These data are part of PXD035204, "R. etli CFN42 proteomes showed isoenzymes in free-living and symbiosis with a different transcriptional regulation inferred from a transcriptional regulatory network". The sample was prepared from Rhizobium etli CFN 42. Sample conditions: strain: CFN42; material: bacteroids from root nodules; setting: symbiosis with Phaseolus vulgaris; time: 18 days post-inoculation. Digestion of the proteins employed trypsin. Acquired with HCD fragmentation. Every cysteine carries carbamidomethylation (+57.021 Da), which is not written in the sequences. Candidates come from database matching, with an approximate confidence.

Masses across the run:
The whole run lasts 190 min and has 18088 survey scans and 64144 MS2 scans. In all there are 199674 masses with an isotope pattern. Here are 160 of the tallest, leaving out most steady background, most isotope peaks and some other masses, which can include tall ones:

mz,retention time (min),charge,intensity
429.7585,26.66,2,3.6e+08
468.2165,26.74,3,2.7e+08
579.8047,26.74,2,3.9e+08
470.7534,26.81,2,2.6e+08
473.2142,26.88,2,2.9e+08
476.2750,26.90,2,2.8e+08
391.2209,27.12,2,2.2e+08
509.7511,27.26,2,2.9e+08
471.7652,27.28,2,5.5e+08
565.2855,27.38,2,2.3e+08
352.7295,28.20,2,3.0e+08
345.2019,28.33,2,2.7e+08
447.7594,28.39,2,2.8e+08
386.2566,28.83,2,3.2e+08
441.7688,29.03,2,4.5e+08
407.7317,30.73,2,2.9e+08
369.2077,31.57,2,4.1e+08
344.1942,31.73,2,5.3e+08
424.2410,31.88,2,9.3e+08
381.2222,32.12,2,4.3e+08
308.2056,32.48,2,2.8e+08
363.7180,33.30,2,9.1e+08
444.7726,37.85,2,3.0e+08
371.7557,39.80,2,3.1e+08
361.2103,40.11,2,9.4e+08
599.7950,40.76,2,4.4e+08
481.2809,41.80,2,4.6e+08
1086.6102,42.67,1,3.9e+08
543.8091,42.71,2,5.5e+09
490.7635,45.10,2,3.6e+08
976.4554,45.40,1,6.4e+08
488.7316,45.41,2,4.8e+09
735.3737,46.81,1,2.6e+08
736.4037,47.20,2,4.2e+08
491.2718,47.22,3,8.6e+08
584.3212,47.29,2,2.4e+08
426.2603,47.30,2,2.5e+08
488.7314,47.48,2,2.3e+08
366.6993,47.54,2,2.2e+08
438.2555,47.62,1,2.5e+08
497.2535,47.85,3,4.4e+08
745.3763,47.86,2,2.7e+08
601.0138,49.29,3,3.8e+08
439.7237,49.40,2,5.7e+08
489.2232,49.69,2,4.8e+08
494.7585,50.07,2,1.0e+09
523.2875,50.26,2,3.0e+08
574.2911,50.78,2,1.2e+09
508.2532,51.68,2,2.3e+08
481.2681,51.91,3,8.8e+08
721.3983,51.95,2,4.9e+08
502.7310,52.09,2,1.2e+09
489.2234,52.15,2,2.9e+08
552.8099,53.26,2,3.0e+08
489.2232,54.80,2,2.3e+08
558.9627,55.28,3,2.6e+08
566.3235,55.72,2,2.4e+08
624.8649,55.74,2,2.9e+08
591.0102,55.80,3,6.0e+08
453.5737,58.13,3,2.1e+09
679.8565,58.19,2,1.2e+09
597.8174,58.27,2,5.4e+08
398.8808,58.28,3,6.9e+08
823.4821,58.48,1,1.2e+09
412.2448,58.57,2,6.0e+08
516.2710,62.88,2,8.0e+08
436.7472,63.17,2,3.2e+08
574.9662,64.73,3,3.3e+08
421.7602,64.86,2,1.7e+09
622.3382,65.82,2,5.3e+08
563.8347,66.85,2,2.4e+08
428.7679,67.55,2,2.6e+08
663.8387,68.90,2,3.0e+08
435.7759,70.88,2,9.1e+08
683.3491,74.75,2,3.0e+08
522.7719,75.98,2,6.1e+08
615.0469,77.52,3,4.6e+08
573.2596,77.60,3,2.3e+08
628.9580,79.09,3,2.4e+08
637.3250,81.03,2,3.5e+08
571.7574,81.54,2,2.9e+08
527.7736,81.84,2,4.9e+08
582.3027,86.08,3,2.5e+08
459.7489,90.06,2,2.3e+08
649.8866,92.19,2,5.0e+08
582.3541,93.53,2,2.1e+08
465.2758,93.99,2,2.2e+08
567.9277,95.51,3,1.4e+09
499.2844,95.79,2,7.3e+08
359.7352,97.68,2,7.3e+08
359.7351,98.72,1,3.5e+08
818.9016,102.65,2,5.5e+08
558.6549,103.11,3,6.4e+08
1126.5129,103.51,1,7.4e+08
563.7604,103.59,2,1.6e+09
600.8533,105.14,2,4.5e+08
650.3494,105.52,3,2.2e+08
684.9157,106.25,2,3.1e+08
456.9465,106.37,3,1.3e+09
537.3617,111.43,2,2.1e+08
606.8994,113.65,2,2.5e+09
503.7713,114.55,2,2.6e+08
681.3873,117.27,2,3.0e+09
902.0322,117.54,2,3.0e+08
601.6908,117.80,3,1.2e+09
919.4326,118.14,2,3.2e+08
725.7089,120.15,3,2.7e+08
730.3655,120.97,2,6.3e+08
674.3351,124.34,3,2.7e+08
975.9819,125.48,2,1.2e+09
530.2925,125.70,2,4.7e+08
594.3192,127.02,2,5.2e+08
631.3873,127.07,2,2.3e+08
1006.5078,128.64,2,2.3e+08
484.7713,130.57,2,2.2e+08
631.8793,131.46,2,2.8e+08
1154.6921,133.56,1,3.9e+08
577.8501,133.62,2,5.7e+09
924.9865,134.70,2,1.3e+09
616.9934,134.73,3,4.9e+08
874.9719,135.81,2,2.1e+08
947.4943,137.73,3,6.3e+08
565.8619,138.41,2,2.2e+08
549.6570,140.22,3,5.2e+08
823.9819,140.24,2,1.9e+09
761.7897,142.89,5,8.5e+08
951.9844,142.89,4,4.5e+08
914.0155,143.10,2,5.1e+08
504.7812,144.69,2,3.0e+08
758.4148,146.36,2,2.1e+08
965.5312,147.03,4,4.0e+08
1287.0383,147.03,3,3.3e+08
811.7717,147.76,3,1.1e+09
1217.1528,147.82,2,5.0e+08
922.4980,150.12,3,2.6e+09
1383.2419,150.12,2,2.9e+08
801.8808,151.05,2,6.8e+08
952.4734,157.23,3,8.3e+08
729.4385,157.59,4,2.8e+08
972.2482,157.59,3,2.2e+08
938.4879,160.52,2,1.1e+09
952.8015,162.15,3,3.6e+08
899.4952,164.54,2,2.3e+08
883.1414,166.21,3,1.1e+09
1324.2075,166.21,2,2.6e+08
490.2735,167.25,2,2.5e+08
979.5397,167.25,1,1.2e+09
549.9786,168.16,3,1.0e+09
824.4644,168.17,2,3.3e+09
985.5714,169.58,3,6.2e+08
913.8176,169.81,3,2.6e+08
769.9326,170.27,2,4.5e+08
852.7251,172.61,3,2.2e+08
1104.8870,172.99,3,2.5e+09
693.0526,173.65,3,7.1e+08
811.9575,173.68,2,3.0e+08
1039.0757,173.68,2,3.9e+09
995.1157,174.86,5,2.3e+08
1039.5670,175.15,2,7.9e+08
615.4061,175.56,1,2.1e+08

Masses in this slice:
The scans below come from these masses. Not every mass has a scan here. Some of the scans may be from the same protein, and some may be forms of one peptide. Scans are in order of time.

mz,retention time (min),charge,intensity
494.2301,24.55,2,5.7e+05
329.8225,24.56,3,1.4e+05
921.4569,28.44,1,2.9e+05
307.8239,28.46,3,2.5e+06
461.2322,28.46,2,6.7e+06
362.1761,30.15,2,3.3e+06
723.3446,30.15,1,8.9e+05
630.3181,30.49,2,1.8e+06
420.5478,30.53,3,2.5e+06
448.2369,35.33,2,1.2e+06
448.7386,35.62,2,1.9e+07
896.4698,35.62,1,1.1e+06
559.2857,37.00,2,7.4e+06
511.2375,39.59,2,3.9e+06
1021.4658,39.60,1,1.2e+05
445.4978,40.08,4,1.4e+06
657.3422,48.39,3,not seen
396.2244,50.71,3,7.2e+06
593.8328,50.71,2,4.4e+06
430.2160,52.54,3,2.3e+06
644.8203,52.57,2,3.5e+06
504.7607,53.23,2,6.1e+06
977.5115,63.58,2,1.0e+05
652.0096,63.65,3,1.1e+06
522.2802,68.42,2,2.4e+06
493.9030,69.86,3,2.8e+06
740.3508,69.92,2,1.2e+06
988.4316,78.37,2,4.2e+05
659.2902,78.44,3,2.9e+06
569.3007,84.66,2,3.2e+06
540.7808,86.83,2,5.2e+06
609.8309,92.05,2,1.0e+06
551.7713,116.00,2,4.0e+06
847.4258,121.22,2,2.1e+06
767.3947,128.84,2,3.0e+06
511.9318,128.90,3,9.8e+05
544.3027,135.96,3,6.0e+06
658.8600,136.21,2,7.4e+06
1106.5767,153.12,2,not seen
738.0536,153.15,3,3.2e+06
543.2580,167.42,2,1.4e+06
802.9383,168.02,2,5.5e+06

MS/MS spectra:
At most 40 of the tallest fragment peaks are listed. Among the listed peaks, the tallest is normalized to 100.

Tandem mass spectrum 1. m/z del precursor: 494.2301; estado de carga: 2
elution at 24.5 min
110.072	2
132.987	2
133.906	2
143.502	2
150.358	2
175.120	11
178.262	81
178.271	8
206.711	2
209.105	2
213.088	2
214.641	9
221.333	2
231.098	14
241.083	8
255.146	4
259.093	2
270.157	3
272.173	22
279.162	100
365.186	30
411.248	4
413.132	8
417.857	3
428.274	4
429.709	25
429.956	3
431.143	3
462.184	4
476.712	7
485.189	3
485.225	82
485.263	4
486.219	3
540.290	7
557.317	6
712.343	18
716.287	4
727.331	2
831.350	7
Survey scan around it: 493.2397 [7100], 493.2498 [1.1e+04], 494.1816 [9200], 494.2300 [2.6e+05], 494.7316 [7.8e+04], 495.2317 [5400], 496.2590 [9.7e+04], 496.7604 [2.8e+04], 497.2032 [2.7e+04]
Ions assigned:
175.120: y1 +R
272.173: y2 +P
428.274: y3 +R
557.317: y4 +E
279.162: y4 2+
365.186: y6 2+ +GD
429.709: y7 2+ +E
259.093: b2 +EE
431.143: b4 +GD
716.287: b6 +ER
255.146: y2-NH3
411.248: y3-NH3
540.290: y4-NH3
270.157: y4-H2O 2+
712.343: y6-NH3
241.083: b2-H2O
413.132: b4-H2O
231.098: a2
485.225: prec-H2O 2+
Best match: EEGDERPR
How sure: very high
From: Pseudouridine synthase (rluB, Q2KBZ0)

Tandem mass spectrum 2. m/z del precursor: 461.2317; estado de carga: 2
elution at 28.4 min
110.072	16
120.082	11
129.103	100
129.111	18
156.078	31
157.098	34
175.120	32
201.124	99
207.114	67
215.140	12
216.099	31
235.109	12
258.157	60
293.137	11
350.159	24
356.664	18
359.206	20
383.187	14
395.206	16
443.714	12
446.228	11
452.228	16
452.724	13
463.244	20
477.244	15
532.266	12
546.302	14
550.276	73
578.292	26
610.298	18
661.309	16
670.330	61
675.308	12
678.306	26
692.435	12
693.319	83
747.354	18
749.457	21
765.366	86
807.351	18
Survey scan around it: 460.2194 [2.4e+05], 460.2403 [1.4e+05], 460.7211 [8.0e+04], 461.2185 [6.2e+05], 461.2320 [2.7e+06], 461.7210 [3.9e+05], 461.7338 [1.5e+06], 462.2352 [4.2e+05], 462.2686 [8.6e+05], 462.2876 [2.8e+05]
Ions assigned:
175.120: y1 +R
359.206: y3 +PS
258.157: y4 2+ +R
235.109: b2 +SF
670.330: y6-NH3
207.114: a2
452.228: prec-H2O 2+
452.724: prec-NH3 2+
120.082: Imm-F
Best match: SFGDRPSR
How sure: high
From: Pseudouridine synthase (rluB, Q2KBZ0)

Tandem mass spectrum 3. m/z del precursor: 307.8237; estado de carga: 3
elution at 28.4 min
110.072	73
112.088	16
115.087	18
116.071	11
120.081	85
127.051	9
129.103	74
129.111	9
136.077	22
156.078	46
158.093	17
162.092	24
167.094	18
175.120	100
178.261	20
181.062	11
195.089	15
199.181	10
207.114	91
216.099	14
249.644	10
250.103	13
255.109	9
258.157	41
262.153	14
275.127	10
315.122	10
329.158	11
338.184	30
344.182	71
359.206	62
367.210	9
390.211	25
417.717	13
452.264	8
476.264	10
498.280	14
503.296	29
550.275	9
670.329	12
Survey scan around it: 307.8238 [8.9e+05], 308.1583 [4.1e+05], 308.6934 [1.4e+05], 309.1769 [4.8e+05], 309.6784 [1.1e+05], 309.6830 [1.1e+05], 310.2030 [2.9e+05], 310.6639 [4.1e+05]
Same neutral mass as scan 2, at another charge and at about the same time. Recurring here: scan 2's y1, y3 and y4 2+.
Ions assigned:
175.120: y1 +R
262.153: y2 +S
359.206: y3 +P
258.157: y4 2+ +R
344.182: y6 2+ +GD
417.717: y7 2+ +F
158.093: y1-NH3
498.280: y4-NH3
249.644: y4-NH3 2+
670.329: y6-NH3
207.114: a2
329.158: internal GDR
112.088: Imm-R-NH3
120.081: Imm-F
Best match: SFGDRPSR
How sure: very high
From: Pseudouridine synthase (rluB, Q2KBZ0)

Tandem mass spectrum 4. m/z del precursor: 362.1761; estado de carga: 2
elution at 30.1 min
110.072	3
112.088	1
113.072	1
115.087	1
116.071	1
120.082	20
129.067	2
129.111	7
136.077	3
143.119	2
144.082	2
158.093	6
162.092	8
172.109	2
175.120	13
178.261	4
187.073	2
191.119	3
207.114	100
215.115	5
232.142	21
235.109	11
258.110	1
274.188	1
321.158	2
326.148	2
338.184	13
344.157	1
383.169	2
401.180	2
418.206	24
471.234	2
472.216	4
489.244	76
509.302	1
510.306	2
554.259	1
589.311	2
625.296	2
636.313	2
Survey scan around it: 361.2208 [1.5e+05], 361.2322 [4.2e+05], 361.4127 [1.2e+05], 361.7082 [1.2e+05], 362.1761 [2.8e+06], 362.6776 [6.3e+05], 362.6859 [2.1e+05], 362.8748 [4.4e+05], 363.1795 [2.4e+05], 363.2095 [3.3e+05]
Ions assigned:
175.120: y1 +R
232.142: y2 +G
418.206: y4 +GE
489.244: y5 +A
636.313: y6 +F
235.109: b2 +SF
158.093: y1-NH3
215.115: y2-NH3
344.157: y3-NH3
401.180: y4-NH3
471.234: y5-H2O
472.216: y5-NH3
207.114: a2
129.067: internal AG
187.073: internal GE
258.110: internal AGE
112.088: Imm-R-NH3
120.082: Imm-F
Best match: SFAGEGR
How sure: very high
From: Pseudouridine synthase (rluB, Q2KBZ0)

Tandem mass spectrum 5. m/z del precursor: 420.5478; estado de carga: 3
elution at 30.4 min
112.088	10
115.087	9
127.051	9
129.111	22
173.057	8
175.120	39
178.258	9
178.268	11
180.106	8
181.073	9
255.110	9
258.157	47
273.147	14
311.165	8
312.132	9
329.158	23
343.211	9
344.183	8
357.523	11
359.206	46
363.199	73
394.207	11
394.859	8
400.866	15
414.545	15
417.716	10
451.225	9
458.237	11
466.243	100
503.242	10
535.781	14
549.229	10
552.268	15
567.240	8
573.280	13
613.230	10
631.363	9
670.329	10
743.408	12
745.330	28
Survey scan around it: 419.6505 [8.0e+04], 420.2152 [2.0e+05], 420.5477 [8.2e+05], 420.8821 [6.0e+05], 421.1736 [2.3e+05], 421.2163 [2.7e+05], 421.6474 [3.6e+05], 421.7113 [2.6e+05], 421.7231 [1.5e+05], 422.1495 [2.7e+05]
Ions assigned:
175.120: y1 +R
359.206: y3 +PS
180.106: y3 2+
258.157: y4 2+ +R
344.183: y6 2+ +GD
417.716: y7 2+ +F
466.243: y8 2+ +P
311.165: y8 3+
363.199: y9 3+ +R
173.057: b2 +GD
329.158: b3 +R
573.280: b5 +PF
745.330: b7 +GD
451.225: b8 2+ +R
670.329: y6-NH3
535.781: y9-NH3 2+
312.132: b3-NH3
414.545: prec-H2O 3+
112.088: Imm-R-NH3
Best match: GDRPFGDRPSR
How sure: very high
From: Pseudouridine synthase (rluB, Q2KBZ0)

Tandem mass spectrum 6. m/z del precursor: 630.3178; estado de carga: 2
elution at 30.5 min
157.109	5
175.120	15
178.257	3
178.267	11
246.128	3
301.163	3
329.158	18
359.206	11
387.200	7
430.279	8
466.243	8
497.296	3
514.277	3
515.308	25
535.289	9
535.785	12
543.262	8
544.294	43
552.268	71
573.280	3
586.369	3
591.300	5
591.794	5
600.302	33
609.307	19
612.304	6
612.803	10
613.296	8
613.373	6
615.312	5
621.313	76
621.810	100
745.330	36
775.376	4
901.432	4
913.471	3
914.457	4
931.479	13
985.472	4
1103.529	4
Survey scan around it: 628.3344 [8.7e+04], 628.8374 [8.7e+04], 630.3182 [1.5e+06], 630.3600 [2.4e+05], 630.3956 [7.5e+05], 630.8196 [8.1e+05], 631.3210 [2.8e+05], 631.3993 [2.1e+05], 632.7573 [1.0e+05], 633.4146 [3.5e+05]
The same neutral mass as scan 5, in a different charge state and at about the same time. The peaks in common include that scan's b3, b5, b7, y1, y3 and y8 2+.
Ions assigned:
175.120: y1 +R
359.206: y3 +PS
515.308: y4 +R
931.479: y8
466.243: y8 2+
544.294: y9 2+ +R
329.158: b3 +GDR
573.280: b5 +PF
745.330: b7 +GD
901.432: b8 +R
543.262: b10 2+ +PS
157.109: y1-H2O
497.296: y4-H2O
913.471: y8-H2O
914.457: y8-NH3
535.289: y9-H2O 2+
535.785: y9-NH3 2+
301.163: a3
621.313: prec-H2O 2+
621.810: prec-NH3 2+
Best match: GDRPFGDRPSR
How sure: very high
From: Pseudouridine synthase (rluB, Q2KBZ0)

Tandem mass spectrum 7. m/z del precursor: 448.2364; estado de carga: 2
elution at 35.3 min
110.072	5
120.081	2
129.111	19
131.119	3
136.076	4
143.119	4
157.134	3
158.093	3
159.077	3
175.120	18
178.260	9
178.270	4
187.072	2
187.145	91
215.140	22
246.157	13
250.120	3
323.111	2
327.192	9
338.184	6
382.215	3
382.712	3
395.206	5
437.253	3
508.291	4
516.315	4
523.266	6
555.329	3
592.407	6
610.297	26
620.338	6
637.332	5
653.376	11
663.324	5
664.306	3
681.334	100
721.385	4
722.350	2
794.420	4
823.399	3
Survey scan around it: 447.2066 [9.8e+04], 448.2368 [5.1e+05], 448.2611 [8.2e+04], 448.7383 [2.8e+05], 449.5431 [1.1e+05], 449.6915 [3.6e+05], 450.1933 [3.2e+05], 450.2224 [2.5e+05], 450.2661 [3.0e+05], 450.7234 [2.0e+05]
Ions assigned:
175.120: y1 +R
338.184: y2 +Y
395.206: y3 +G
523.266: y4 +Q
610.297: y5 +S
681.334: y6 +A
794.420: y7 +L
215.140: b2 +TL
158.093: y1-NH3
663.324: y6-H2O
664.306: y6-NH3
187.145: a2
159.077: internal AS
136.076: Imm-Y
Best match: TLASQGYR
How sure: very high
From: Probable transcriptional regulator protein, LacI family (RHE_PC00141, Q2K1I8)
Likely interfering peptide: AGEEAVYR/2 at m/z 447.72, with y3 437.253, y4 508.291, y5 637.332, y7 823.399

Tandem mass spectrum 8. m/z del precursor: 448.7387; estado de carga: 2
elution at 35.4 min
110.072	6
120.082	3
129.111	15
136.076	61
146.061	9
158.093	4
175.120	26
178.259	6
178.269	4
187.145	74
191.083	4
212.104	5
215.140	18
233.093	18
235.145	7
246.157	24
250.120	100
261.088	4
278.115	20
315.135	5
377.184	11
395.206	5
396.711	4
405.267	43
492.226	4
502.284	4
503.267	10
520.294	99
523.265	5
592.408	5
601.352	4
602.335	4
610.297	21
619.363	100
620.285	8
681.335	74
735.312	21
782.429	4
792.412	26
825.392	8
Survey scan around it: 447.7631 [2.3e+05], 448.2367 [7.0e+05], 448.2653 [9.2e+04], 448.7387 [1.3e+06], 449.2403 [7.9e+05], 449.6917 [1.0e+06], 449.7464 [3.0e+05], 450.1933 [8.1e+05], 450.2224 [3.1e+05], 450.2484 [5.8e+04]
Ions assigned:
175.120: y1 +R
395.206: y3 +GY
523.265: y4 +Q
610.297: y5 +S
681.335: y6 +A
215.140: b2 +TL
158.093: y1-NH3
187.145: a2
136.076: Imm-Y
Best match: TLASQGYR isolated at M+1
How sure: very high
From: Probable transcriptional regulator protein, LacI family (RHE_PC00141, Q2K1I8)

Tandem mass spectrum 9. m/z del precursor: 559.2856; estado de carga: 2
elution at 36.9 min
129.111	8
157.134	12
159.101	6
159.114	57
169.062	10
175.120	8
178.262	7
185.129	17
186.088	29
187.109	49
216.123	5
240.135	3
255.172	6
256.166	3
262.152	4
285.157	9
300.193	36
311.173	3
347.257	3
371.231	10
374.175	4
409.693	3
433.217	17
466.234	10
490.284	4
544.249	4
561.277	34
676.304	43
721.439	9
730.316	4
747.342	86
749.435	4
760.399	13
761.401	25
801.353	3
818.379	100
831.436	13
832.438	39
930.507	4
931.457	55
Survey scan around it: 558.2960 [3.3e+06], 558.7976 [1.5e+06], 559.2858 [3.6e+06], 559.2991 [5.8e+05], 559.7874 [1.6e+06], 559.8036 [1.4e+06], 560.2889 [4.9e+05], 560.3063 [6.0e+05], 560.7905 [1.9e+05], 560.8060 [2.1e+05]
Ions assigned:
175.120: y1 +R
262.152: y2 +S
433.217: y4 +GN
561.277: y5 +Q
676.304: y6 +D
747.342: y7 +A
374.175: y7 2+
818.379: y8 +A
409.693: y8 2+
931.457: y9 +L
466.234: y9 2+
187.109: b2 +SV
300.193: b3 +L
371.231: b4 +A
544.249: y5-NH3
730.316: y7-NH3
801.353: y8-NH3
159.114: a2
157.134: internal LA-CO
185.129: internal LA
256.166: internal LAA
Best match: SVLAADQGNSR
How sure: very high
From: K(+)-insensitive pyrophosphate-energized proton pump (rrpP, Q2KA06)
Likely interfering peptide: GQVAGSEQAIR/2 at m/z 558.30, with b2 186.088, b3 285.157, y7 760.399, y8 831.436, y9 930.507

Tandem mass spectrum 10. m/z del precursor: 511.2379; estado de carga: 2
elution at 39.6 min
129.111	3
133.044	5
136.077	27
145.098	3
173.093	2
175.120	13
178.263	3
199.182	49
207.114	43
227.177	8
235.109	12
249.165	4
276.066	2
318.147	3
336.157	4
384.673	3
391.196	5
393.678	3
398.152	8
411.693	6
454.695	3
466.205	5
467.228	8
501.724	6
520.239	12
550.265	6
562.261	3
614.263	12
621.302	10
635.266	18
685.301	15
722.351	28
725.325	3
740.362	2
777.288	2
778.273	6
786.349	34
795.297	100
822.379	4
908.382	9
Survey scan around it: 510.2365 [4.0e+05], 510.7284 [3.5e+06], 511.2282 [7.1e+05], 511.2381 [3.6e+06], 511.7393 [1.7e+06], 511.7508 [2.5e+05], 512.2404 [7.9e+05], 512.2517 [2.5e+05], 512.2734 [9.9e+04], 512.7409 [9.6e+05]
Ions assigned:
175.120: y1 +R
391.196: y3 +TD
520.239: y4 +E
635.266: y5 +D
795.297: y6 +C
398.152: y6 2+
908.382: y7 +I
454.695: y7 2+
227.177: b2 +LI
777.288: y6-H2O
778.273: y6-NH3
199.182: a2
276.066: internal CD
133.044: Imm-C(cam)
Best match: LICDETDR
How sure: very high
From: histidine kinase (ntrB, Q2K8V3)
Likely interfering peptide: AYTAM[Oxidation]YER/2 at m/z 510.73, with b2 235.109, b3 336.157, y3 467.228, y4 614.263, y5 685.301, y6 786.349

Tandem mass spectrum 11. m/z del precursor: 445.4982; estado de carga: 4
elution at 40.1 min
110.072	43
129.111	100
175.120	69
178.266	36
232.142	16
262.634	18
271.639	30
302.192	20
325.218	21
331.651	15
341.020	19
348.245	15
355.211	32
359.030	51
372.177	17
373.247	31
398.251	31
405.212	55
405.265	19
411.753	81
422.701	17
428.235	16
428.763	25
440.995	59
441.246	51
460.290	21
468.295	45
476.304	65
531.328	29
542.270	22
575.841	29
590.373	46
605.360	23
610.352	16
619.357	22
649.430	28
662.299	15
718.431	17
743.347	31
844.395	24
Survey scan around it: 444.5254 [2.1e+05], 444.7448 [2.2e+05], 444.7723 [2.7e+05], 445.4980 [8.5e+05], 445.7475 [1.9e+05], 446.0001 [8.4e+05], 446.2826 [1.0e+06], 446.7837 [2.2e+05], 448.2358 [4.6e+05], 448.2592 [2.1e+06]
Ions assigned:
175.120: y1 +R
405.212: y3 +TE
542.270: y4 +H
271.639: y4 2+
743.347: y7 +GGS
372.177: y7 2+
844.395: y8 +T
422.701: y8 2+
355.211: b6 2+
411.753: b7 2+ +I
468.295: b8 2+ +L
575.841: b11 2+ +TGG
619.357: b12 2+ +S
262.634: y4-H2O 2+
610.352: b12-H2O 2+
440.995: prec-H2O 4+
441.246: prec-NH3 4+
110.072: Imm-H
Best match: RRPEGIILTGGSHTER
How sure: very high
From: Probable transcriptional regulator protein, LacI family (RHE_PC00141, Q2K1I8)

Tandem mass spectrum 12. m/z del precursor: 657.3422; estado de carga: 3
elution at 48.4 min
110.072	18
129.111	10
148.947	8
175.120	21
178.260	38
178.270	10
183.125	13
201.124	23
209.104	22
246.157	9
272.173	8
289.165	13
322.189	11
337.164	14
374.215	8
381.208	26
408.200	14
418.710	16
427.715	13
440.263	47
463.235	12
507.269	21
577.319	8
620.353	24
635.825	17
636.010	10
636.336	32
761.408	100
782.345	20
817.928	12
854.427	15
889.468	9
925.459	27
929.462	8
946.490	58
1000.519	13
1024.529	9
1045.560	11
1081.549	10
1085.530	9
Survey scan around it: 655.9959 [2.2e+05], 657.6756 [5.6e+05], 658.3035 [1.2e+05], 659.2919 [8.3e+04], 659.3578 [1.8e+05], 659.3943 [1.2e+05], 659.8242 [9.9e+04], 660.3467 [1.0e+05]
Ions assigned:
175.120: y1 +R
272.173: y2 +P
440.263: y4 +PA
577.319: y5 +H
289.165: y5 2+
761.408: y7 +PS
381.208: y7 2+
889.468: y8 +Q
946.490: y9 +G
1045.560: y10 +V
337.164: b4
408.200: b5 +A
507.269: b6 +V
620.353: b7 +I
854.427: b9 +SM[Oxidation]
427.715: b9 2+
925.459: b10 +A
463.235: b10 2+
1024.529: b11 +V
1081.549: b12 +G
929.462: y9-NH3
418.710: b9-H2O 2+
636.010: prec-CH4SO 3+
201.124: internal IS
209.104: internal HA
110.072: Imm-H
Best match: AAGHAVISM[Oxidation]AVGQPSHPAPR
How sure: very high
From: aspartate transaminase (aspB2, Q2K922)

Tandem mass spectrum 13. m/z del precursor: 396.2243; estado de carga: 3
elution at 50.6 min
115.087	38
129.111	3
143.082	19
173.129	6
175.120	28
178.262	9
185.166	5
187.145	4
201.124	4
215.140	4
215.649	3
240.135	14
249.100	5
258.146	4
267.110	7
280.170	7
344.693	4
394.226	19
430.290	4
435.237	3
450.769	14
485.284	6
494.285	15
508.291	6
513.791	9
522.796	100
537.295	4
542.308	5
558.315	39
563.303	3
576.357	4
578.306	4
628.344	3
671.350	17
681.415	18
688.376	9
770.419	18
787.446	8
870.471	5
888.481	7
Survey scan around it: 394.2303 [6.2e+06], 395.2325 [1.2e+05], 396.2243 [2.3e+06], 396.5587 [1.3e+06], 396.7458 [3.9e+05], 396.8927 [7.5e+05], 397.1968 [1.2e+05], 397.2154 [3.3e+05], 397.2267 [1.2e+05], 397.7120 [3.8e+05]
Ions assigned:
175.120: y1 +R
430.290: y3 +VR
215.649: y3 2+
280.170: y4 2+ +E
688.376: y5 +E
344.693: y5 2+
787.446: y6 +V
394.226: y6 2+
450.769: y7 2+ +I
494.285: y8 2+ +S
522.796: y9 2+ +G
558.315: y10 2+ +A
143.082: b2 +AA
542.308: y4-NH3
671.350: y5-NH3
770.419: y6-NH3
485.284: y8-H2O 2+
513.791: y9-H2O 2+
115.087: a2
173.129: internal SI-CO
201.124: internal SI
240.135: internal GSI-H2O
258.146: internal GSI
Best match: AAGSIVEEVRR
How sure: very high
From: K(+)-insensitive pyrophosphate-energized proton pump (rrpP, Q2KA06)

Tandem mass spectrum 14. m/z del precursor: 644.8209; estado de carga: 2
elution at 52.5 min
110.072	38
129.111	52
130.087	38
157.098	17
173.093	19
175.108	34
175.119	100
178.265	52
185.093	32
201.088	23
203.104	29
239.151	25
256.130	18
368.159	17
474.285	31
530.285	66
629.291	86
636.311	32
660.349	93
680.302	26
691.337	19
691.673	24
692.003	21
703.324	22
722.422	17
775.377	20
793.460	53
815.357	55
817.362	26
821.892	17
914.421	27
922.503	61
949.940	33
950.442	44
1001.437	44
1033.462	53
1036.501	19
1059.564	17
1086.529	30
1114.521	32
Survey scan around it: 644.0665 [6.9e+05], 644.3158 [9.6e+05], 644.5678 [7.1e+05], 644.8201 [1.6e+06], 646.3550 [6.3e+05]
Ions assigned:
175.119: y1 +R
474.285: y3 +WI
660.349: y5 +GE
775.377: y6 +D
1033.462: y8 +EE
629.291: b5
815.357: b7 +GE
1001.437: b8 +W
1114.521: b9 +I
239.151: b2-NH3
1086.529: a9
636.311: prec-NH3 2+
Best match: VREEDGEWIR
How sure: very high
From: Pseudouridine synthase (rluB, Q2KBZ0)

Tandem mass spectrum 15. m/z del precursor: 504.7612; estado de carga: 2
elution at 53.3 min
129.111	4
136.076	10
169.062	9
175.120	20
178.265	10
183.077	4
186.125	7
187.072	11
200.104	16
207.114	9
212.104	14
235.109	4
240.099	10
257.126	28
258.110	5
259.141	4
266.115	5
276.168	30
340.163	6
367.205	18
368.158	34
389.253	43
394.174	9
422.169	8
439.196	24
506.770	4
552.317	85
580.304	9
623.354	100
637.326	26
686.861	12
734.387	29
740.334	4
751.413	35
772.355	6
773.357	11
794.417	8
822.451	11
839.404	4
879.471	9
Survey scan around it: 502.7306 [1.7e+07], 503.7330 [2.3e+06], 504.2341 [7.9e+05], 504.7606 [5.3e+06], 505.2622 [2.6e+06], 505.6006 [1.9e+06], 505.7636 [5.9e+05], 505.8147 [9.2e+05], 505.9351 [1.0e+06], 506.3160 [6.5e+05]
Ions assigned:
175.120: y1 +R
276.168: y2 +T
389.253: y3 +L
552.317: y4 +Y
623.354: y5 +A
751.413: y6 +Q
822.451: y7 +A
879.471: y8 +G
187.072: b2 +EG
258.110: b3 +A
259.141: y2-NH3
734.387: y6-NH3
367.205: y6-H2O 2+
169.062: b2-H2O
240.099: b3-H2O
368.158: b4-H2O
439.196: b5-H2O
200.104: internal AQ
207.114: internal AY-CO
235.109: internal AY
257.126: internal GAQ
136.076: Imm-Y
Best match: EGAQAYLTR
How sure: very high
From: K(+)-insensitive pyrophosphate-energized proton pump (rrpP, Q2KA06)

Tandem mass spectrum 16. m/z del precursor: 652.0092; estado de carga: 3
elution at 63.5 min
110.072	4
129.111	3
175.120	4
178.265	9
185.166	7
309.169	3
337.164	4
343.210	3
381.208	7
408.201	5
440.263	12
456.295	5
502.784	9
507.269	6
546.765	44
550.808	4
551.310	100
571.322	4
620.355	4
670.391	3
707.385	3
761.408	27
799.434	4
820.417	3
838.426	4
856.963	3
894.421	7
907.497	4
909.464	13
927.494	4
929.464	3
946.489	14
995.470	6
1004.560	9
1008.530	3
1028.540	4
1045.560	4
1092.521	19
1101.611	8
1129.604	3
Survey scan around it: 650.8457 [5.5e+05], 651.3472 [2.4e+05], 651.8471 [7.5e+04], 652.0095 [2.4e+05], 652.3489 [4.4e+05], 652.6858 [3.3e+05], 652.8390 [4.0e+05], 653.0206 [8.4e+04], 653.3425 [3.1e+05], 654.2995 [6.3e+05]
Relative to scan 12, the neutral mass is about 16.00 Da lighter. The peaks in common include scan 12's b6, b7, y1, y4, y7, y7 2+, y9 and y10. Moved by the same mass: that scan's b9 to 838.426, b10 to 909.464, b11 to 1008.530.
Ions assigned:
175.120: y1 +R
343.210: y3 +AP
440.263: y4 +P
761.408: y7 +PSH
381.208: y7 2+
946.489: y9 +GQ
1045.560: y10 +V
337.164: b4
408.201: b5 +A
507.269: b6 +V
620.355: b7 +I
707.385: b8 +S
838.426: b9 +M
909.464: b10 +A
1008.530: b11 +V
929.464: y9-NH3
1028.540: y10-NH3
820.417: b9-H2O
309.169: a4
110.072: Imm-H
Best match: AAGHAVISMAVGQPSHPAPR
How sure: very high
From: aspartate transaminase (aspB2, Q2K922)

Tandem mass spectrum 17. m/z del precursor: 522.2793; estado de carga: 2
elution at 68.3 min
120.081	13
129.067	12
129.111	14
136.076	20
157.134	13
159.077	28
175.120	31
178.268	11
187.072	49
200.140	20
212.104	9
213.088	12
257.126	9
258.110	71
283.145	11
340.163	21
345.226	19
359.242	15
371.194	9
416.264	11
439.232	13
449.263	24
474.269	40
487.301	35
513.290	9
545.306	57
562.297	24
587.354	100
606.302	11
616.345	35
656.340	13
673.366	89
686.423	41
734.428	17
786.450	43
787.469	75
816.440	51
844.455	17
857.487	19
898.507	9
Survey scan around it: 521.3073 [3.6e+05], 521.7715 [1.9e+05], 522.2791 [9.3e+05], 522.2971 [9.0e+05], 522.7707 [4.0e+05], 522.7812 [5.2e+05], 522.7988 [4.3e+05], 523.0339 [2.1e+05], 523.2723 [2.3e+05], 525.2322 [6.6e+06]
Ions assigned:
175.120: y1 +R
562.297: y6
439.232: y9-H2O 2+
340.163: a3
120.081: Imm-F
136.076: Imm-Y
Best match: FGYIGGTTAR isolated at M+1
How sure: very low
Runners-up: QQAELAVER - very low
From: Probable transcriptional regulator protein, LacI family (RHE_PC00141, Q2K1I8), if the peptide is right

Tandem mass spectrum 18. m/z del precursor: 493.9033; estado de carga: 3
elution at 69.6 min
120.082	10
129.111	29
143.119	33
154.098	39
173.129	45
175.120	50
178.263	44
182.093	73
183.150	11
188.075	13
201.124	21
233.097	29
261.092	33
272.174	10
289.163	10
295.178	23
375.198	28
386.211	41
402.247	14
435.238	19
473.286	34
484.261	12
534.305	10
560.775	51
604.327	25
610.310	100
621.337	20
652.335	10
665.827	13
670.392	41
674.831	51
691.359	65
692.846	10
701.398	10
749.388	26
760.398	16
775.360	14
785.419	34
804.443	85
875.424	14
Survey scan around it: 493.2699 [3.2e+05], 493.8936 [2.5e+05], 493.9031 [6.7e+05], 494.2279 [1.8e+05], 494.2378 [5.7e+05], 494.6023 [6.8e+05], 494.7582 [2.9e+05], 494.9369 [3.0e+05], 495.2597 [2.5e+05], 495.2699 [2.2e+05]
Ions assigned:
175.120: y1 +R
386.211: y6 2+
560.775: y9 2+ +FSD
610.310: y10 2+ +V
674.831: y11 2+ +E
261.092: b2 +ME
665.827: y11-H2O 2+
233.097: a2
120.082: Imm-F
Best match: MEVFSDERPVDR
How sure: high
From: histidine kinase (ntrB, Q2K8V3)

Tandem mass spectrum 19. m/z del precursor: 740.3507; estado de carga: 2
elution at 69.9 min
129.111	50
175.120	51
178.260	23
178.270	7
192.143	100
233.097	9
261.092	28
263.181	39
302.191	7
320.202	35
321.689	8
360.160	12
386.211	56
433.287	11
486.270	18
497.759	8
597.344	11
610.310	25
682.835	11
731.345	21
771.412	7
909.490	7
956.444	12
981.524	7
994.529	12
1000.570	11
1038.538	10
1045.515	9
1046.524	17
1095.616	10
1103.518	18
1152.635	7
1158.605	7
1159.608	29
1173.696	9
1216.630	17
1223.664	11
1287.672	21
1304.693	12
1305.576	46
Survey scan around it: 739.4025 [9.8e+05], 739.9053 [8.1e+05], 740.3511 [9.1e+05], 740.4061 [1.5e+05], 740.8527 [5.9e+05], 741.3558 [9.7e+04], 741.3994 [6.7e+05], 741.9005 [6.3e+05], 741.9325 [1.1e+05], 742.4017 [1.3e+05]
The same neutral mass as scan 18, in a different charge state and at about the same time. The peaks in common include scan 18's b2, y1, y6 2+ and y10 2+.
Ions assigned:
175.120: y1 +R
486.270: y4 +PVD
771.412: y6 +ER
386.211: y6 2+
610.310: y10 2+
261.092: b2 +ME
360.160: b3 +V
1305.576: b11
956.444: y8-NH3
1103.518: y9-NH3
233.097: a2
731.345: prec-H2O 2+
Best match: MEVFSDERPVDR
How sure: high
From: histidine kinase (ntrB, Q2K8V3)

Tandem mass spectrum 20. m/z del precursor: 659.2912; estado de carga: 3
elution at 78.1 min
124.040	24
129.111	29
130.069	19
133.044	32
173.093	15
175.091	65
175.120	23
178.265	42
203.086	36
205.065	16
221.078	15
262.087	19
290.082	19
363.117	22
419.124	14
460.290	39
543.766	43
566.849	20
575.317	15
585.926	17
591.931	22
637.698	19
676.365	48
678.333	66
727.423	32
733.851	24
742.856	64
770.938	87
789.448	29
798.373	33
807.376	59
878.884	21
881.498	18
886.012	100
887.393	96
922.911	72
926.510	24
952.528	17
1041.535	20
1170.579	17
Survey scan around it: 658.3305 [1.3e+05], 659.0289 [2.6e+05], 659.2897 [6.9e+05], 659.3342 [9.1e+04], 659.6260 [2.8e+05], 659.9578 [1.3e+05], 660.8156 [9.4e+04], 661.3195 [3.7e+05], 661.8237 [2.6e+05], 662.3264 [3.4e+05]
Ions assigned:
175.120: y1 +R
460.290: y4 +LAT
575.317: y5 +D
676.365: y6 +T
789.448: y7 +L
926.510: y8 +H
1041.535: y9 +D
1170.579: y10 +E
678.333: y12 2+ +GQ
742.856: y13 2+ +E
807.376: y14 2+ +E
887.393: y15 2+ +C
591.931: y15 3+
922.911: y16 2+ +A
203.086: b2 +MA
363.117: b3 +C
733.851: y13-H2O 2+
798.373: y14-H2O 2+
878.884: y15-NH3 2+
175.091: a2
173.093: internal AT
262.087: internal CE-CO
290.082: internal CE
419.124: internal CEE
133.044: Imm-C(cam)
Best match: MACEEGQEDHLTDLATR
How sure: very high
From: Cell division protein ZapA (RHE_CH03493, Q2K4I7)

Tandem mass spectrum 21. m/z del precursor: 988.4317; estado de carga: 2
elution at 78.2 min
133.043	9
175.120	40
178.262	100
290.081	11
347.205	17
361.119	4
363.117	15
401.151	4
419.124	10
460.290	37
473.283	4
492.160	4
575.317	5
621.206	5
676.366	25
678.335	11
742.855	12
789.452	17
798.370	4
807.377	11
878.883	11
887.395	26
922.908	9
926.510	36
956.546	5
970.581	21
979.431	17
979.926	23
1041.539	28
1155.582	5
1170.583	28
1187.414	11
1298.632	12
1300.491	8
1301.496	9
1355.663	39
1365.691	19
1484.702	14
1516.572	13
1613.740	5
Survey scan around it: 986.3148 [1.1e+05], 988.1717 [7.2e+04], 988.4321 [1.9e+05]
Same neutral mass as scan 20, in a different charge state and at about the same time. Recurring here: scan 20's y8, y9, y10, y12 2+, y13 2+, y14 2+, y15 2+ and y16 2+.
Ions assigned:
175.120: y1 +R
347.205: y3 +AT
460.290: y4 +L
575.317: y5 +D
676.366: y6 +T
789.452: y7 +L
926.510: y8 +H
1041.539: y9 +D
1170.583: y10 +E
1298.632: y11 +Q
1355.663: y12 +G
678.335: y12 2+
1484.702: y13 +E
742.855: y13 2+
1613.740: y14 +E
807.377: y14 2+
887.395: y15 2+ +C
922.908: y16 2+ +A
363.117: b3 +MAC
492.160: b4 +E
621.206: b5 +E
1187.414: b10
1300.491: b11 +L
1516.572: b13 +TD
798.370: y14-H2O 2+
878.883: y15-NH3 2+
979.431: prec-H2O 2+
979.926: prec-NH3 2+
290.081: internal CE
361.119: internal ACE
419.124: internal CEE
133.043: Imm-C(cam)
1301.496: b11 iso1
Best match: MACEEGQEDHLTDLATR
How sure: very high
From: Cell division protein ZapA (RHE_CH03493, Q2K4I7)

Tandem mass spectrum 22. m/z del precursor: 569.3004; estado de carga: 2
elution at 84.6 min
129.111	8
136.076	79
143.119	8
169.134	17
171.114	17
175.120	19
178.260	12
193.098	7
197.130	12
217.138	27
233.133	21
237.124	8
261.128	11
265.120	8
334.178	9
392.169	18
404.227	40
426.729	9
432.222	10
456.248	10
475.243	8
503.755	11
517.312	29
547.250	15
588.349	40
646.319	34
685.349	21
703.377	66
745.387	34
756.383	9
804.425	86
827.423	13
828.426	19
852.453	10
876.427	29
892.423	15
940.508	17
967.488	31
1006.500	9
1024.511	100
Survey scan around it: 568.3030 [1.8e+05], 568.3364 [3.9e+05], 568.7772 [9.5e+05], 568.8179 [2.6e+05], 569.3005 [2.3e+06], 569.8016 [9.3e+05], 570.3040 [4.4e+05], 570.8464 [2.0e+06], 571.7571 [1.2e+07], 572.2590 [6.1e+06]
Ions assigned:
175.120: y1 +R
404.227: y4 +GTA
517.312: y5 +L
588.349: y6 +A
703.377: y7 +D
804.425: y8 +T
967.488: y9 +Y
1024.511: y10 +G
171.114: b2 +IG
334.178: b3 +Y
475.243: y9-H2O 2+
1006.500: y10-H2O
503.755: y10-H2O 2+
143.119: a2
237.124: internal YT-CO
265.120: internal YT
136.076: Imm-Y
Best match: IGYTDALGTAR
How sure: very high
From: aspartate transaminase (aspB2, Q2K922)
Likely interfering peptide: M[Oxidation]IMVVDEAGR/2 at m/z 568.78, with b2 261.128, b3 392.169, y4 432.222, y5 547.250, y6 646.319, y7 745.387, y8 876.427

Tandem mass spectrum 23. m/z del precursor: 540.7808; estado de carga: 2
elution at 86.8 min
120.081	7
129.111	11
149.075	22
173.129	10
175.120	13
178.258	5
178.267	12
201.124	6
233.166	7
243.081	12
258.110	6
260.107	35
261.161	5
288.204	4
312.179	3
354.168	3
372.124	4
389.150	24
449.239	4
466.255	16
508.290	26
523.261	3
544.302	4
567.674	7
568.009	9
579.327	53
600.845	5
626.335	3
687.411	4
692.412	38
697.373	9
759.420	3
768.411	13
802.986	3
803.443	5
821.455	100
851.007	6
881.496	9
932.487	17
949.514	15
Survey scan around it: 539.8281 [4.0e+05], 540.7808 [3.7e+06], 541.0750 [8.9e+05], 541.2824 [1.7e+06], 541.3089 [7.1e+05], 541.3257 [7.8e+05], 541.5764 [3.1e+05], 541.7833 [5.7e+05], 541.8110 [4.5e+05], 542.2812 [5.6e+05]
Ions assigned:
175.120: y1 +R
288.204: y2 +I
508.290: y4 +GY
579.327: y5 +A
692.412: y6 +I
821.455: y7 +E
949.514: y8 +Q
260.107: b2 +MQ
389.150: b3 +E
803.443: y7-H2O
932.487: y8-NH3
466.255: y8-H2O 2+
243.081: b2-NH3
372.124: b3-NH3
258.110: internal QE
Best match: MQEIAGYIR
How sure: very high
From: K(+)-insensitive pyrophosphate-energized proton pump (rrpP, Q2KA06)

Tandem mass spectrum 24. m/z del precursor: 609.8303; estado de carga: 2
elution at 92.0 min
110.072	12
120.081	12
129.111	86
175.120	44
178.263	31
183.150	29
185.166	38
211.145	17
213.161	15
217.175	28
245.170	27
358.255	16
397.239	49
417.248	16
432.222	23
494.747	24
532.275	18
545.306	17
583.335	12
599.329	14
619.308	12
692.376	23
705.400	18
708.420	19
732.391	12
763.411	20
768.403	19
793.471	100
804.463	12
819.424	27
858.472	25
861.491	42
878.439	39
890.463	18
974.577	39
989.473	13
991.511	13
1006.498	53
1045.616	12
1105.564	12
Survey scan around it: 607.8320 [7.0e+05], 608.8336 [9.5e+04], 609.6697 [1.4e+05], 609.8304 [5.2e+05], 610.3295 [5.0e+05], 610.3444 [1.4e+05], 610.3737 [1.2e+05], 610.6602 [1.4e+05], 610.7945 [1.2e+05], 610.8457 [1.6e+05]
Ions assigned:
175.120: y1 +R
432.222: y4 +AAD
545.306: y5 +I
692.376: y6 +F
763.411: y7 +A
878.439: y8 +D
1006.498: y9 +Q
1105.564: y10 +V
213.161: b2 +IV
858.472: b8
989.473: y9-NH3
494.747: y9-H2O 2+
185.166: a2
120.081: Imm-F
Best match: IVQDAFIAADR
How sure: very high
From: Probable bacteriocin/lantibiotic ABC transporter, ATP-binding protein (RHE_PD00333, Q8KKR4)
Likely interfering peptide: GGLTASLSEVER/2 at m/z 609.82, with y4 532.275, y5 619.308, y6 732.391, y7 819.424, y8 890.463, y9 991.511

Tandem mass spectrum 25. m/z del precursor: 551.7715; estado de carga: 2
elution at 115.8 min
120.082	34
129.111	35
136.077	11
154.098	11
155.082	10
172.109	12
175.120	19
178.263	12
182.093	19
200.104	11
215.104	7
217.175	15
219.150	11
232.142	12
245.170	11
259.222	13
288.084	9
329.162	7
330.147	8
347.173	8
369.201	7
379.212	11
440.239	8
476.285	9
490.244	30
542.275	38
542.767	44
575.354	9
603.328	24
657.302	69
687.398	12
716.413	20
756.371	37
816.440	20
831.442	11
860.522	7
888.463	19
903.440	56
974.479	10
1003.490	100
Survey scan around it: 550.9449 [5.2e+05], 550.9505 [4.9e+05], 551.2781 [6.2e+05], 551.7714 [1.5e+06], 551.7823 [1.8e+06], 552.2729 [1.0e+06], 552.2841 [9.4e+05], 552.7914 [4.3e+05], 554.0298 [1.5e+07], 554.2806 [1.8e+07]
Ions assigned:
175.120: y1 +R
232.142: y2 +G
379.212: y3 +F
542.275: y4 +Y
657.302: y5 +D
756.371: y6 +V
903.440: y7 +F
974.479: y8 +A
200.104: b2 +QA
347.173: b3 +F
182.093: b2-H2O
329.162: b3-H2O
330.147: b3-NH3
172.109: a2
542.767: prec-H2O 2+
215.104: internal VD
120.082: Imm-F
136.077: Imm-Y
Best match: QAFVDYFGR
How sure: very high
From: Glutathione S-transferase protein (gstch8, Q2K7T6)

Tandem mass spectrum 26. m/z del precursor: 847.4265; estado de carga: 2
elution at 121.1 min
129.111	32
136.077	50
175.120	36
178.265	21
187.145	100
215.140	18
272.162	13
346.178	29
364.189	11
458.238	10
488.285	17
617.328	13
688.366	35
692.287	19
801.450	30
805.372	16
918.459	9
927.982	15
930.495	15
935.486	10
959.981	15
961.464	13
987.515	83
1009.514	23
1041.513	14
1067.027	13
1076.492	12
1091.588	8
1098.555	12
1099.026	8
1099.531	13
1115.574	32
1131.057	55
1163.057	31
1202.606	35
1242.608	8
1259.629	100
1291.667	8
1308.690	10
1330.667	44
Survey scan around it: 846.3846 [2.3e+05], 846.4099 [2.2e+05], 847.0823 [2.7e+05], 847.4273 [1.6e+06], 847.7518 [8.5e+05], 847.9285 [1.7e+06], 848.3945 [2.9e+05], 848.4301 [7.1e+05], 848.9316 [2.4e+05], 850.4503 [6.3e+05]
Ions assigned:
175.120: y1 +R
488.285: y4 +ALE
617.328: y5 +E
688.366: y6 +A
801.450: y7 +I
930.495: y8 +E
987.515: y9 +G
1115.574: y10 +Q
1202.606: y11 +S
1259.629: y12 +G
1330.667: y13 +A
364.189: b3 +LSY
1098.555: y10-NH3
1242.608: y12-NH3
346.178: b3-H2O
136.077: Imm-Y
Best match: LSYAGSQGEIAEALER
How sure: very high
From: aspartate transaminase (aspB2, Q2K922)

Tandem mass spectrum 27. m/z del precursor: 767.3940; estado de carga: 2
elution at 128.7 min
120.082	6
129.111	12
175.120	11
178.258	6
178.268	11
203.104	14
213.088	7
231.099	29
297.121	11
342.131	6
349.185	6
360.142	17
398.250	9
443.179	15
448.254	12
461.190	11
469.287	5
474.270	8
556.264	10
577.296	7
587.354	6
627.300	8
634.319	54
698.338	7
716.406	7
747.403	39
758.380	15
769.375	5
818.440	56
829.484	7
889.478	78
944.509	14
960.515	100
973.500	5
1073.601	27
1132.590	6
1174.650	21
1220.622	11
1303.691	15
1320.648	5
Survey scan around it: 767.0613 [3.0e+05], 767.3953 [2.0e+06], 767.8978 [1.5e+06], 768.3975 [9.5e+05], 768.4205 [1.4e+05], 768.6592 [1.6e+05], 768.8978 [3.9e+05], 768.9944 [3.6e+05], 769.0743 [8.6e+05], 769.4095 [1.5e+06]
Ions assigned:
175.120: y1 +R
349.185: y3 +SS
448.254: y4 +V
577.296: y5 +E
634.319: y6 +G
747.403: y7 +L
818.440: y8 +A
889.478: y9 +A
960.515: y10 +A
1073.601: y11 +L
1174.650: y12 +T
1303.691: y13 +E
231.099: b2 +TE
360.142: b3 +E
461.190: b4 +T
213.088: b2-H2O
342.131: b3-H2O
443.179: b4-H2O
556.264: b5-H2O
627.300: b6-H2O
698.338: b7-H2O
769.375: b8-H2O
203.104: a2
Best match: TEETLAAALGEVSSR
How sure: very high
From: Cell division protein ZapA (RHE_CH03493, Q2K4I7)

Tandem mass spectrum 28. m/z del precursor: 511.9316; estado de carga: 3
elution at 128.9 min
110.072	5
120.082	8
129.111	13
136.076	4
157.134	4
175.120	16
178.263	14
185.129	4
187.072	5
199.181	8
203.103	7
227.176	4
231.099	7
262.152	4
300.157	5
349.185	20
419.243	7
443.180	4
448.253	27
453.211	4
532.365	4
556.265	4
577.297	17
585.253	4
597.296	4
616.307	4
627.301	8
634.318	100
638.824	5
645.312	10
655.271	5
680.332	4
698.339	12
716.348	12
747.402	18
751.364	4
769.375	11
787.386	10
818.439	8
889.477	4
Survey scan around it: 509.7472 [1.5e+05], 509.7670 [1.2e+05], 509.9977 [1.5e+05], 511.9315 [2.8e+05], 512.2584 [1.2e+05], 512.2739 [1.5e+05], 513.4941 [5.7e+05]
The same neutral mass as scan 27, at another charge and at about the same time. Recurring here: that scan's y1, y3, y4, y5, y6, y7, y8 and y9.
Ions assigned:
175.120: y1 +R
262.152: y2 +S
349.185: y3 +S
448.253: y4 +V
577.297: y5 +E
634.318: y6 +G
747.402: y7 +L
818.439: y8 +A
889.477: y9 +A
231.099: b2 +TE
645.312: b6
716.348: b7 +A
787.386: b8 +A
616.307: y6-H2O
443.180: b4-H2O
556.265: b5-H2O
627.301: b6-H2O
698.339: b7-H2O
769.375: b8-H2O
203.103: a2
157.134: internal LA-CO
185.129: internal LA
187.072: internal GE
300.157: internal LGE
Best match: TEETLAAALGEVSSR
How sure: very high
From: Cell division protein ZapA (RHE_CH03493, Q2K4I7)

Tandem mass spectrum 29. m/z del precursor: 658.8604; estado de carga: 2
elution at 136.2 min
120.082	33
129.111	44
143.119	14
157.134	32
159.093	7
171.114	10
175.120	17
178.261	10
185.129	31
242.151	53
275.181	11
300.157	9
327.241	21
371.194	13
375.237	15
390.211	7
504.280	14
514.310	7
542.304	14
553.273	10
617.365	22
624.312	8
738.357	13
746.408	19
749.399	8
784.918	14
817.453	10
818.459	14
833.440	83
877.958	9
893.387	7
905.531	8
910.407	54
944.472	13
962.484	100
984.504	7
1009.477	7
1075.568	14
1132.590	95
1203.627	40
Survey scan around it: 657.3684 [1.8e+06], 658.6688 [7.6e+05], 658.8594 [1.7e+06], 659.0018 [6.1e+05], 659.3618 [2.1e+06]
Ions assigned:
175.120: y1 +R
375.237: y3 +SL
504.280: y4 +E
617.365: y5 +L
746.408: y6 +E
833.440: y7 +S
962.484: y8 +E
1075.568: y9 +L
1132.590: y10 +G
1203.627: y11 +A
185.129: b2 +IA
242.151: b3 +G
944.472: y8-H2O
157.134: a2
143.119: internal GL-CO
171.114: internal GL
300.157: internal GLE
371.194: internal AGLE
Best match: IAGLESELESLR
How sure: very high
From: Cell division protein ZapA (RHE_CH03493, Q2K4I7)

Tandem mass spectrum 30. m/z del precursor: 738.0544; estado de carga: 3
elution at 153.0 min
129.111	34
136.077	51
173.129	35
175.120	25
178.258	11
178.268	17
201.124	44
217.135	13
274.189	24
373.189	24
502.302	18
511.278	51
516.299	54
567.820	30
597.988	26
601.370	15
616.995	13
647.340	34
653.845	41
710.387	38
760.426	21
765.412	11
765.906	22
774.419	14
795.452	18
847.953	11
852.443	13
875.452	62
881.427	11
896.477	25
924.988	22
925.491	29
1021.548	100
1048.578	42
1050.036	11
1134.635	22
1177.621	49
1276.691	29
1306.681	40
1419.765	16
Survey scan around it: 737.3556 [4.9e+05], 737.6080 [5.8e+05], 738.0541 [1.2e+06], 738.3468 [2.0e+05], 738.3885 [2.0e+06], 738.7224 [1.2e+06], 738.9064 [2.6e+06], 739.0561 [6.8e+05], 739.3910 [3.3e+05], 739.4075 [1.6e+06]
Ions assigned:
175.120: y1 +R
274.189: y2 +V
502.302: y4 +VE
601.370: y5 +V
795.452: y7 +GH
1021.548: y9 +PE
511.278: y9 2+
1134.635: y10 +L
567.820: y10 2+
1306.681: y12 +GD
653.845: y12 2+
1419.765: y13 +L
710.387: y13 2+
774.419: y14 2+ +Q
847.953: y15 2+ +F
896.477: y16 2+ +P
924.988: y17 2+ +G
616.995: y17 3+
1050.036: y19 2+ +SY
201.124: b2 +IS
765.412: y14-H2O 2+
765.906: y14-NH3 2+
173.129: a2
373.189: internal PFQ
136.077: Imm-Y
925.491: y17 2+ iso1
Best match: ISYGPFQLGDLPEGHVVEVR
How sure: very high
From: Pseudouridine synthase (rluB, Q2KBZ0)

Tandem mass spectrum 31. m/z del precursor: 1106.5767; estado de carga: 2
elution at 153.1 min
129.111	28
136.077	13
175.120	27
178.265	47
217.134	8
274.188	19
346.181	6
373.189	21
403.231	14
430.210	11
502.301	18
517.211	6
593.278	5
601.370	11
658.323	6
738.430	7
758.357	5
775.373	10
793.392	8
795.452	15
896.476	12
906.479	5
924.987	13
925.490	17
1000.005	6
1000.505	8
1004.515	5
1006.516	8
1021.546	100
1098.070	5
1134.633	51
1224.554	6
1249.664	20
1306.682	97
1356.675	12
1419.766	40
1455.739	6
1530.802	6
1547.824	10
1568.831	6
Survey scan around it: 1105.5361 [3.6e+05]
Same neutral mass as scan 30, in a different charge state and at about the same time. Recurring here: scan 30's y5, y7, y9, y10, y12, y13, y16 2+ and y17 2+.
Ions assigned:
175.120: y1 +R
274.188: y2 +V
403.231: y3 +E
502.301: y4 +V
601.370: y5 +V
738.430: y6 +H
795.452: y7 +G
1021.546: y9 +PE
1134.633: y10 +L
1249.664: y11 +D
1306.682: y12 +G
1419.766: y13 +L
1547.824: y14 +Q
896.476: y16 2+ +PF
924.987: y17 2+ +G
1006.516: y18 2+ +Y
793.392: b7
906.479: b8 +L
1004.515: y9-NH3
1530.802: y14-NH3
346.181: b3-H2O
1098.070: prec-NH3 2+
373.189: internal PFQ
430.210: internal GPFQ
658.323: internal PFQLGD
136.077: Imm-Y
925.490: y17 2+ iso1
Best match: ISYGPFQLGDLPEGHVVEVR
How sure: very high
From: Pseudouridine synthase (rluB, Q2KBZ0)

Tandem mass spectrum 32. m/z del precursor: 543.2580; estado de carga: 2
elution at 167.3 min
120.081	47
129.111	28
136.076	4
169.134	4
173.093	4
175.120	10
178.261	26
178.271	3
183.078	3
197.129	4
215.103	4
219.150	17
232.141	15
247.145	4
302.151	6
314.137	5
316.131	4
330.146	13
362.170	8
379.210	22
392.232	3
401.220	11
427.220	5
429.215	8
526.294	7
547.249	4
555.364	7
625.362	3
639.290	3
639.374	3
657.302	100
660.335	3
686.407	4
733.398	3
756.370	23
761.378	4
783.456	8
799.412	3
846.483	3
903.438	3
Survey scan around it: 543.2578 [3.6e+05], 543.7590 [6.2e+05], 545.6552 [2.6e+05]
Relative to scan 25, the neutral mass is about 17.03 Da lighter. Recurring here: scan 25's y1, y2, y3, y5, y6 and y7. Shifted by that mass: that scan's b2 to 183.078, b3 to 330.146.
Ions assigned:
175.120: y1 +R
232.141: y2 +G
379.210: y3 +F
657.302: y5 +DY
756.370: y6 +V
903.438: y7 +F
183.078: b2 +[Gln->pyro-Glu]-QA
330.146: b3 +F
429.215: b4 +V
639.290: y5-H2O
302.151: a3
401.220: a4
215.103: internal VD
219.150: internal FV-CO
247.145: internal FV
362.170: internal FVD
120.081: Imm-F
136.076: Imm-Y
Best match: [Gln->pyro-Glu]-QAFVDYFGR
How sure: very high
From: Glutathione S-transferase protein (gstch8, Q2K7T6)

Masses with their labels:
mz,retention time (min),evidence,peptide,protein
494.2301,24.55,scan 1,EEGDERPR,rluB
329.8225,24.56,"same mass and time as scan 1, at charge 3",EEGDERPR,rluB
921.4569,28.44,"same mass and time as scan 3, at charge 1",SFGDRPSR,rluB
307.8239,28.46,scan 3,SFGDRPSR,rluB
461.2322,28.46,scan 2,SFGDRPSR,rluB
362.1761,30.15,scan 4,SFAGEGR,rluB
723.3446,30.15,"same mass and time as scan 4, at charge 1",SFAGEGR,rluB
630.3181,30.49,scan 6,GDRPFGDRPSR,rluB
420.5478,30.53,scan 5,GDRPFGDRPSR,rluB
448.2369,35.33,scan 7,TLASQGYR,"Probable transcriptional regulator protein, LacI family (Q2K1I8)"
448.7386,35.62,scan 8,TLASQGYR isolated at M+1,"Probable transcriptional regulator protein, LacI family (Q2K1I8)"
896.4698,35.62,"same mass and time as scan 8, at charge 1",TLASQGYR isolated at M+1,"Probable transcriptional regulator protein, LacI family (Q2K1I8)"
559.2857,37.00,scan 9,SVLAADQGNSR,rrpP
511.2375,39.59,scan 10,LICDETDR,ntrB
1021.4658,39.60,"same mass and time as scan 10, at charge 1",LICDETDR,ntrB
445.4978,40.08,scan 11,RRPEGIILTGGSHTER,"Probable transcriptional regulator protein, LacI family (Q2K1I8)"
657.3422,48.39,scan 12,AAGHAVISM[Oxidation]AVGQPSHPAPR,aspB2
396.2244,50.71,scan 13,AAGSIVEEVRR,rrpP
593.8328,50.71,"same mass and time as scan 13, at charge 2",AAGSIVEEVRR,rrpP
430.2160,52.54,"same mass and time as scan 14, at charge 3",VREEDGEWIR,rluB
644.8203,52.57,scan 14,VREEDGEWIR,rluB
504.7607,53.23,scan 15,EGAQAYLTR,rrpP
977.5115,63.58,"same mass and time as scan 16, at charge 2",AAGHAVISMAVGQPSHPAPR,aspB2
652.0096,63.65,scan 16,AAGHAVISMAVGQPSHPAPR,aspB2
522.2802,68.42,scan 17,FGYIGGTTAR isolated at M+1 (only a guess),"Probable transcriptional regulator protein, LacI family (Q2K1I8), if the peptide is right"
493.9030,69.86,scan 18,MEVFSDERPVDR,ntrB
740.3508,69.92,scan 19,MEVFSDERPVDR,ntrB
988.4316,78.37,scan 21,MACEEGQEDHLTDLATR,Cell division protein ZapA (Q2K4I7)
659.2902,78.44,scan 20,MACEEGQEDHLTDLATR,Cell division protein ZapA (Q2K4I7)
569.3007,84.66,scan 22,IGYTDALGTAR,aspB2
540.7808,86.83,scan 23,MQEIAGYIR,rrpP
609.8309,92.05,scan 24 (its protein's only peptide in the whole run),IVQDAFIAADR,"Probable bacteriocin/lantibiotic ABC transporter, ATP-binding protein (Q8KKR4) (rests on one peptide)"
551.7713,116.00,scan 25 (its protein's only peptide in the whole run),QAFVDYFGR,gstch8 (rests on one peptide)
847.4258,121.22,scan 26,LSYAGSQGEIAEALER,aspB2
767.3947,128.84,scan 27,TEETLAAALGEVSSR,Cell division protein ZapA (Q2K4I7)
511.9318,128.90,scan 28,TEETLAAALGEVSSR,Cell division protein ZapA (Q2K4I7)
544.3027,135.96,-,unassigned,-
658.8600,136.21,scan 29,IAGLESELESLR,Cell division protein ZapA (Q2K4I7)
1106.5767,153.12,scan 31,ISYGPFQLGDLPEGHVVEVR,rluB
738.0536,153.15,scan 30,ISYGPFQLGDLPEGHVVEVR,rluB
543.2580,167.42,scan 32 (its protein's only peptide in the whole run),[Gln->pyro-Glu]-QAFVDYFGR,gstch8 (rests on one peptide)
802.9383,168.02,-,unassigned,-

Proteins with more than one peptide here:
- Scans 1, 2, 3, 4, 5, 6, 14, 30 and 31: 6 peptides of Pseudouridine synthase (rluB, Q2KBZ0). These scans cover residues 256-275, 430-439, 458-465, 505-515, 532-539 and 543-549 of its 628 residues.
- Scans 7, 8 and 11: 2 peptides of Probable transcriptional regulator protein, LacI family (RHE_PC00141, Q2K1I8). These scans cover residues 111-126 and 167-174 of its 335 residues. Scan 17 may belong here too.
- Scans 9, 13, 15 and 23: 4 peptides of K(+)-insensitive pyrophosphate-energized proton pump (rrpP, Q2KA06). These scans cover residues 24-52 and 546-556 of its 712 residues.
- Scans 10, 18 and 19: 2 peptides of histidine kinase (ntrB, Q2K8V3). These scans cover residues 181-188 and 196-207 of its 384 residues.
- Scans 12, 16, 22 and 26: 3 peptides of aspartate transaminase (aspB2, Q2K922). These scans cover residues 27-46, 61-71 and 364-379 of its 385 residues.
- Scans 20, 21, 27, 28 and 29: 3 peptides of Cell division protein ZapA (RHE_CH03493, Q2K4I7). These scans cover residues 15-31, 70-81 and 94-108 of its 125 residues.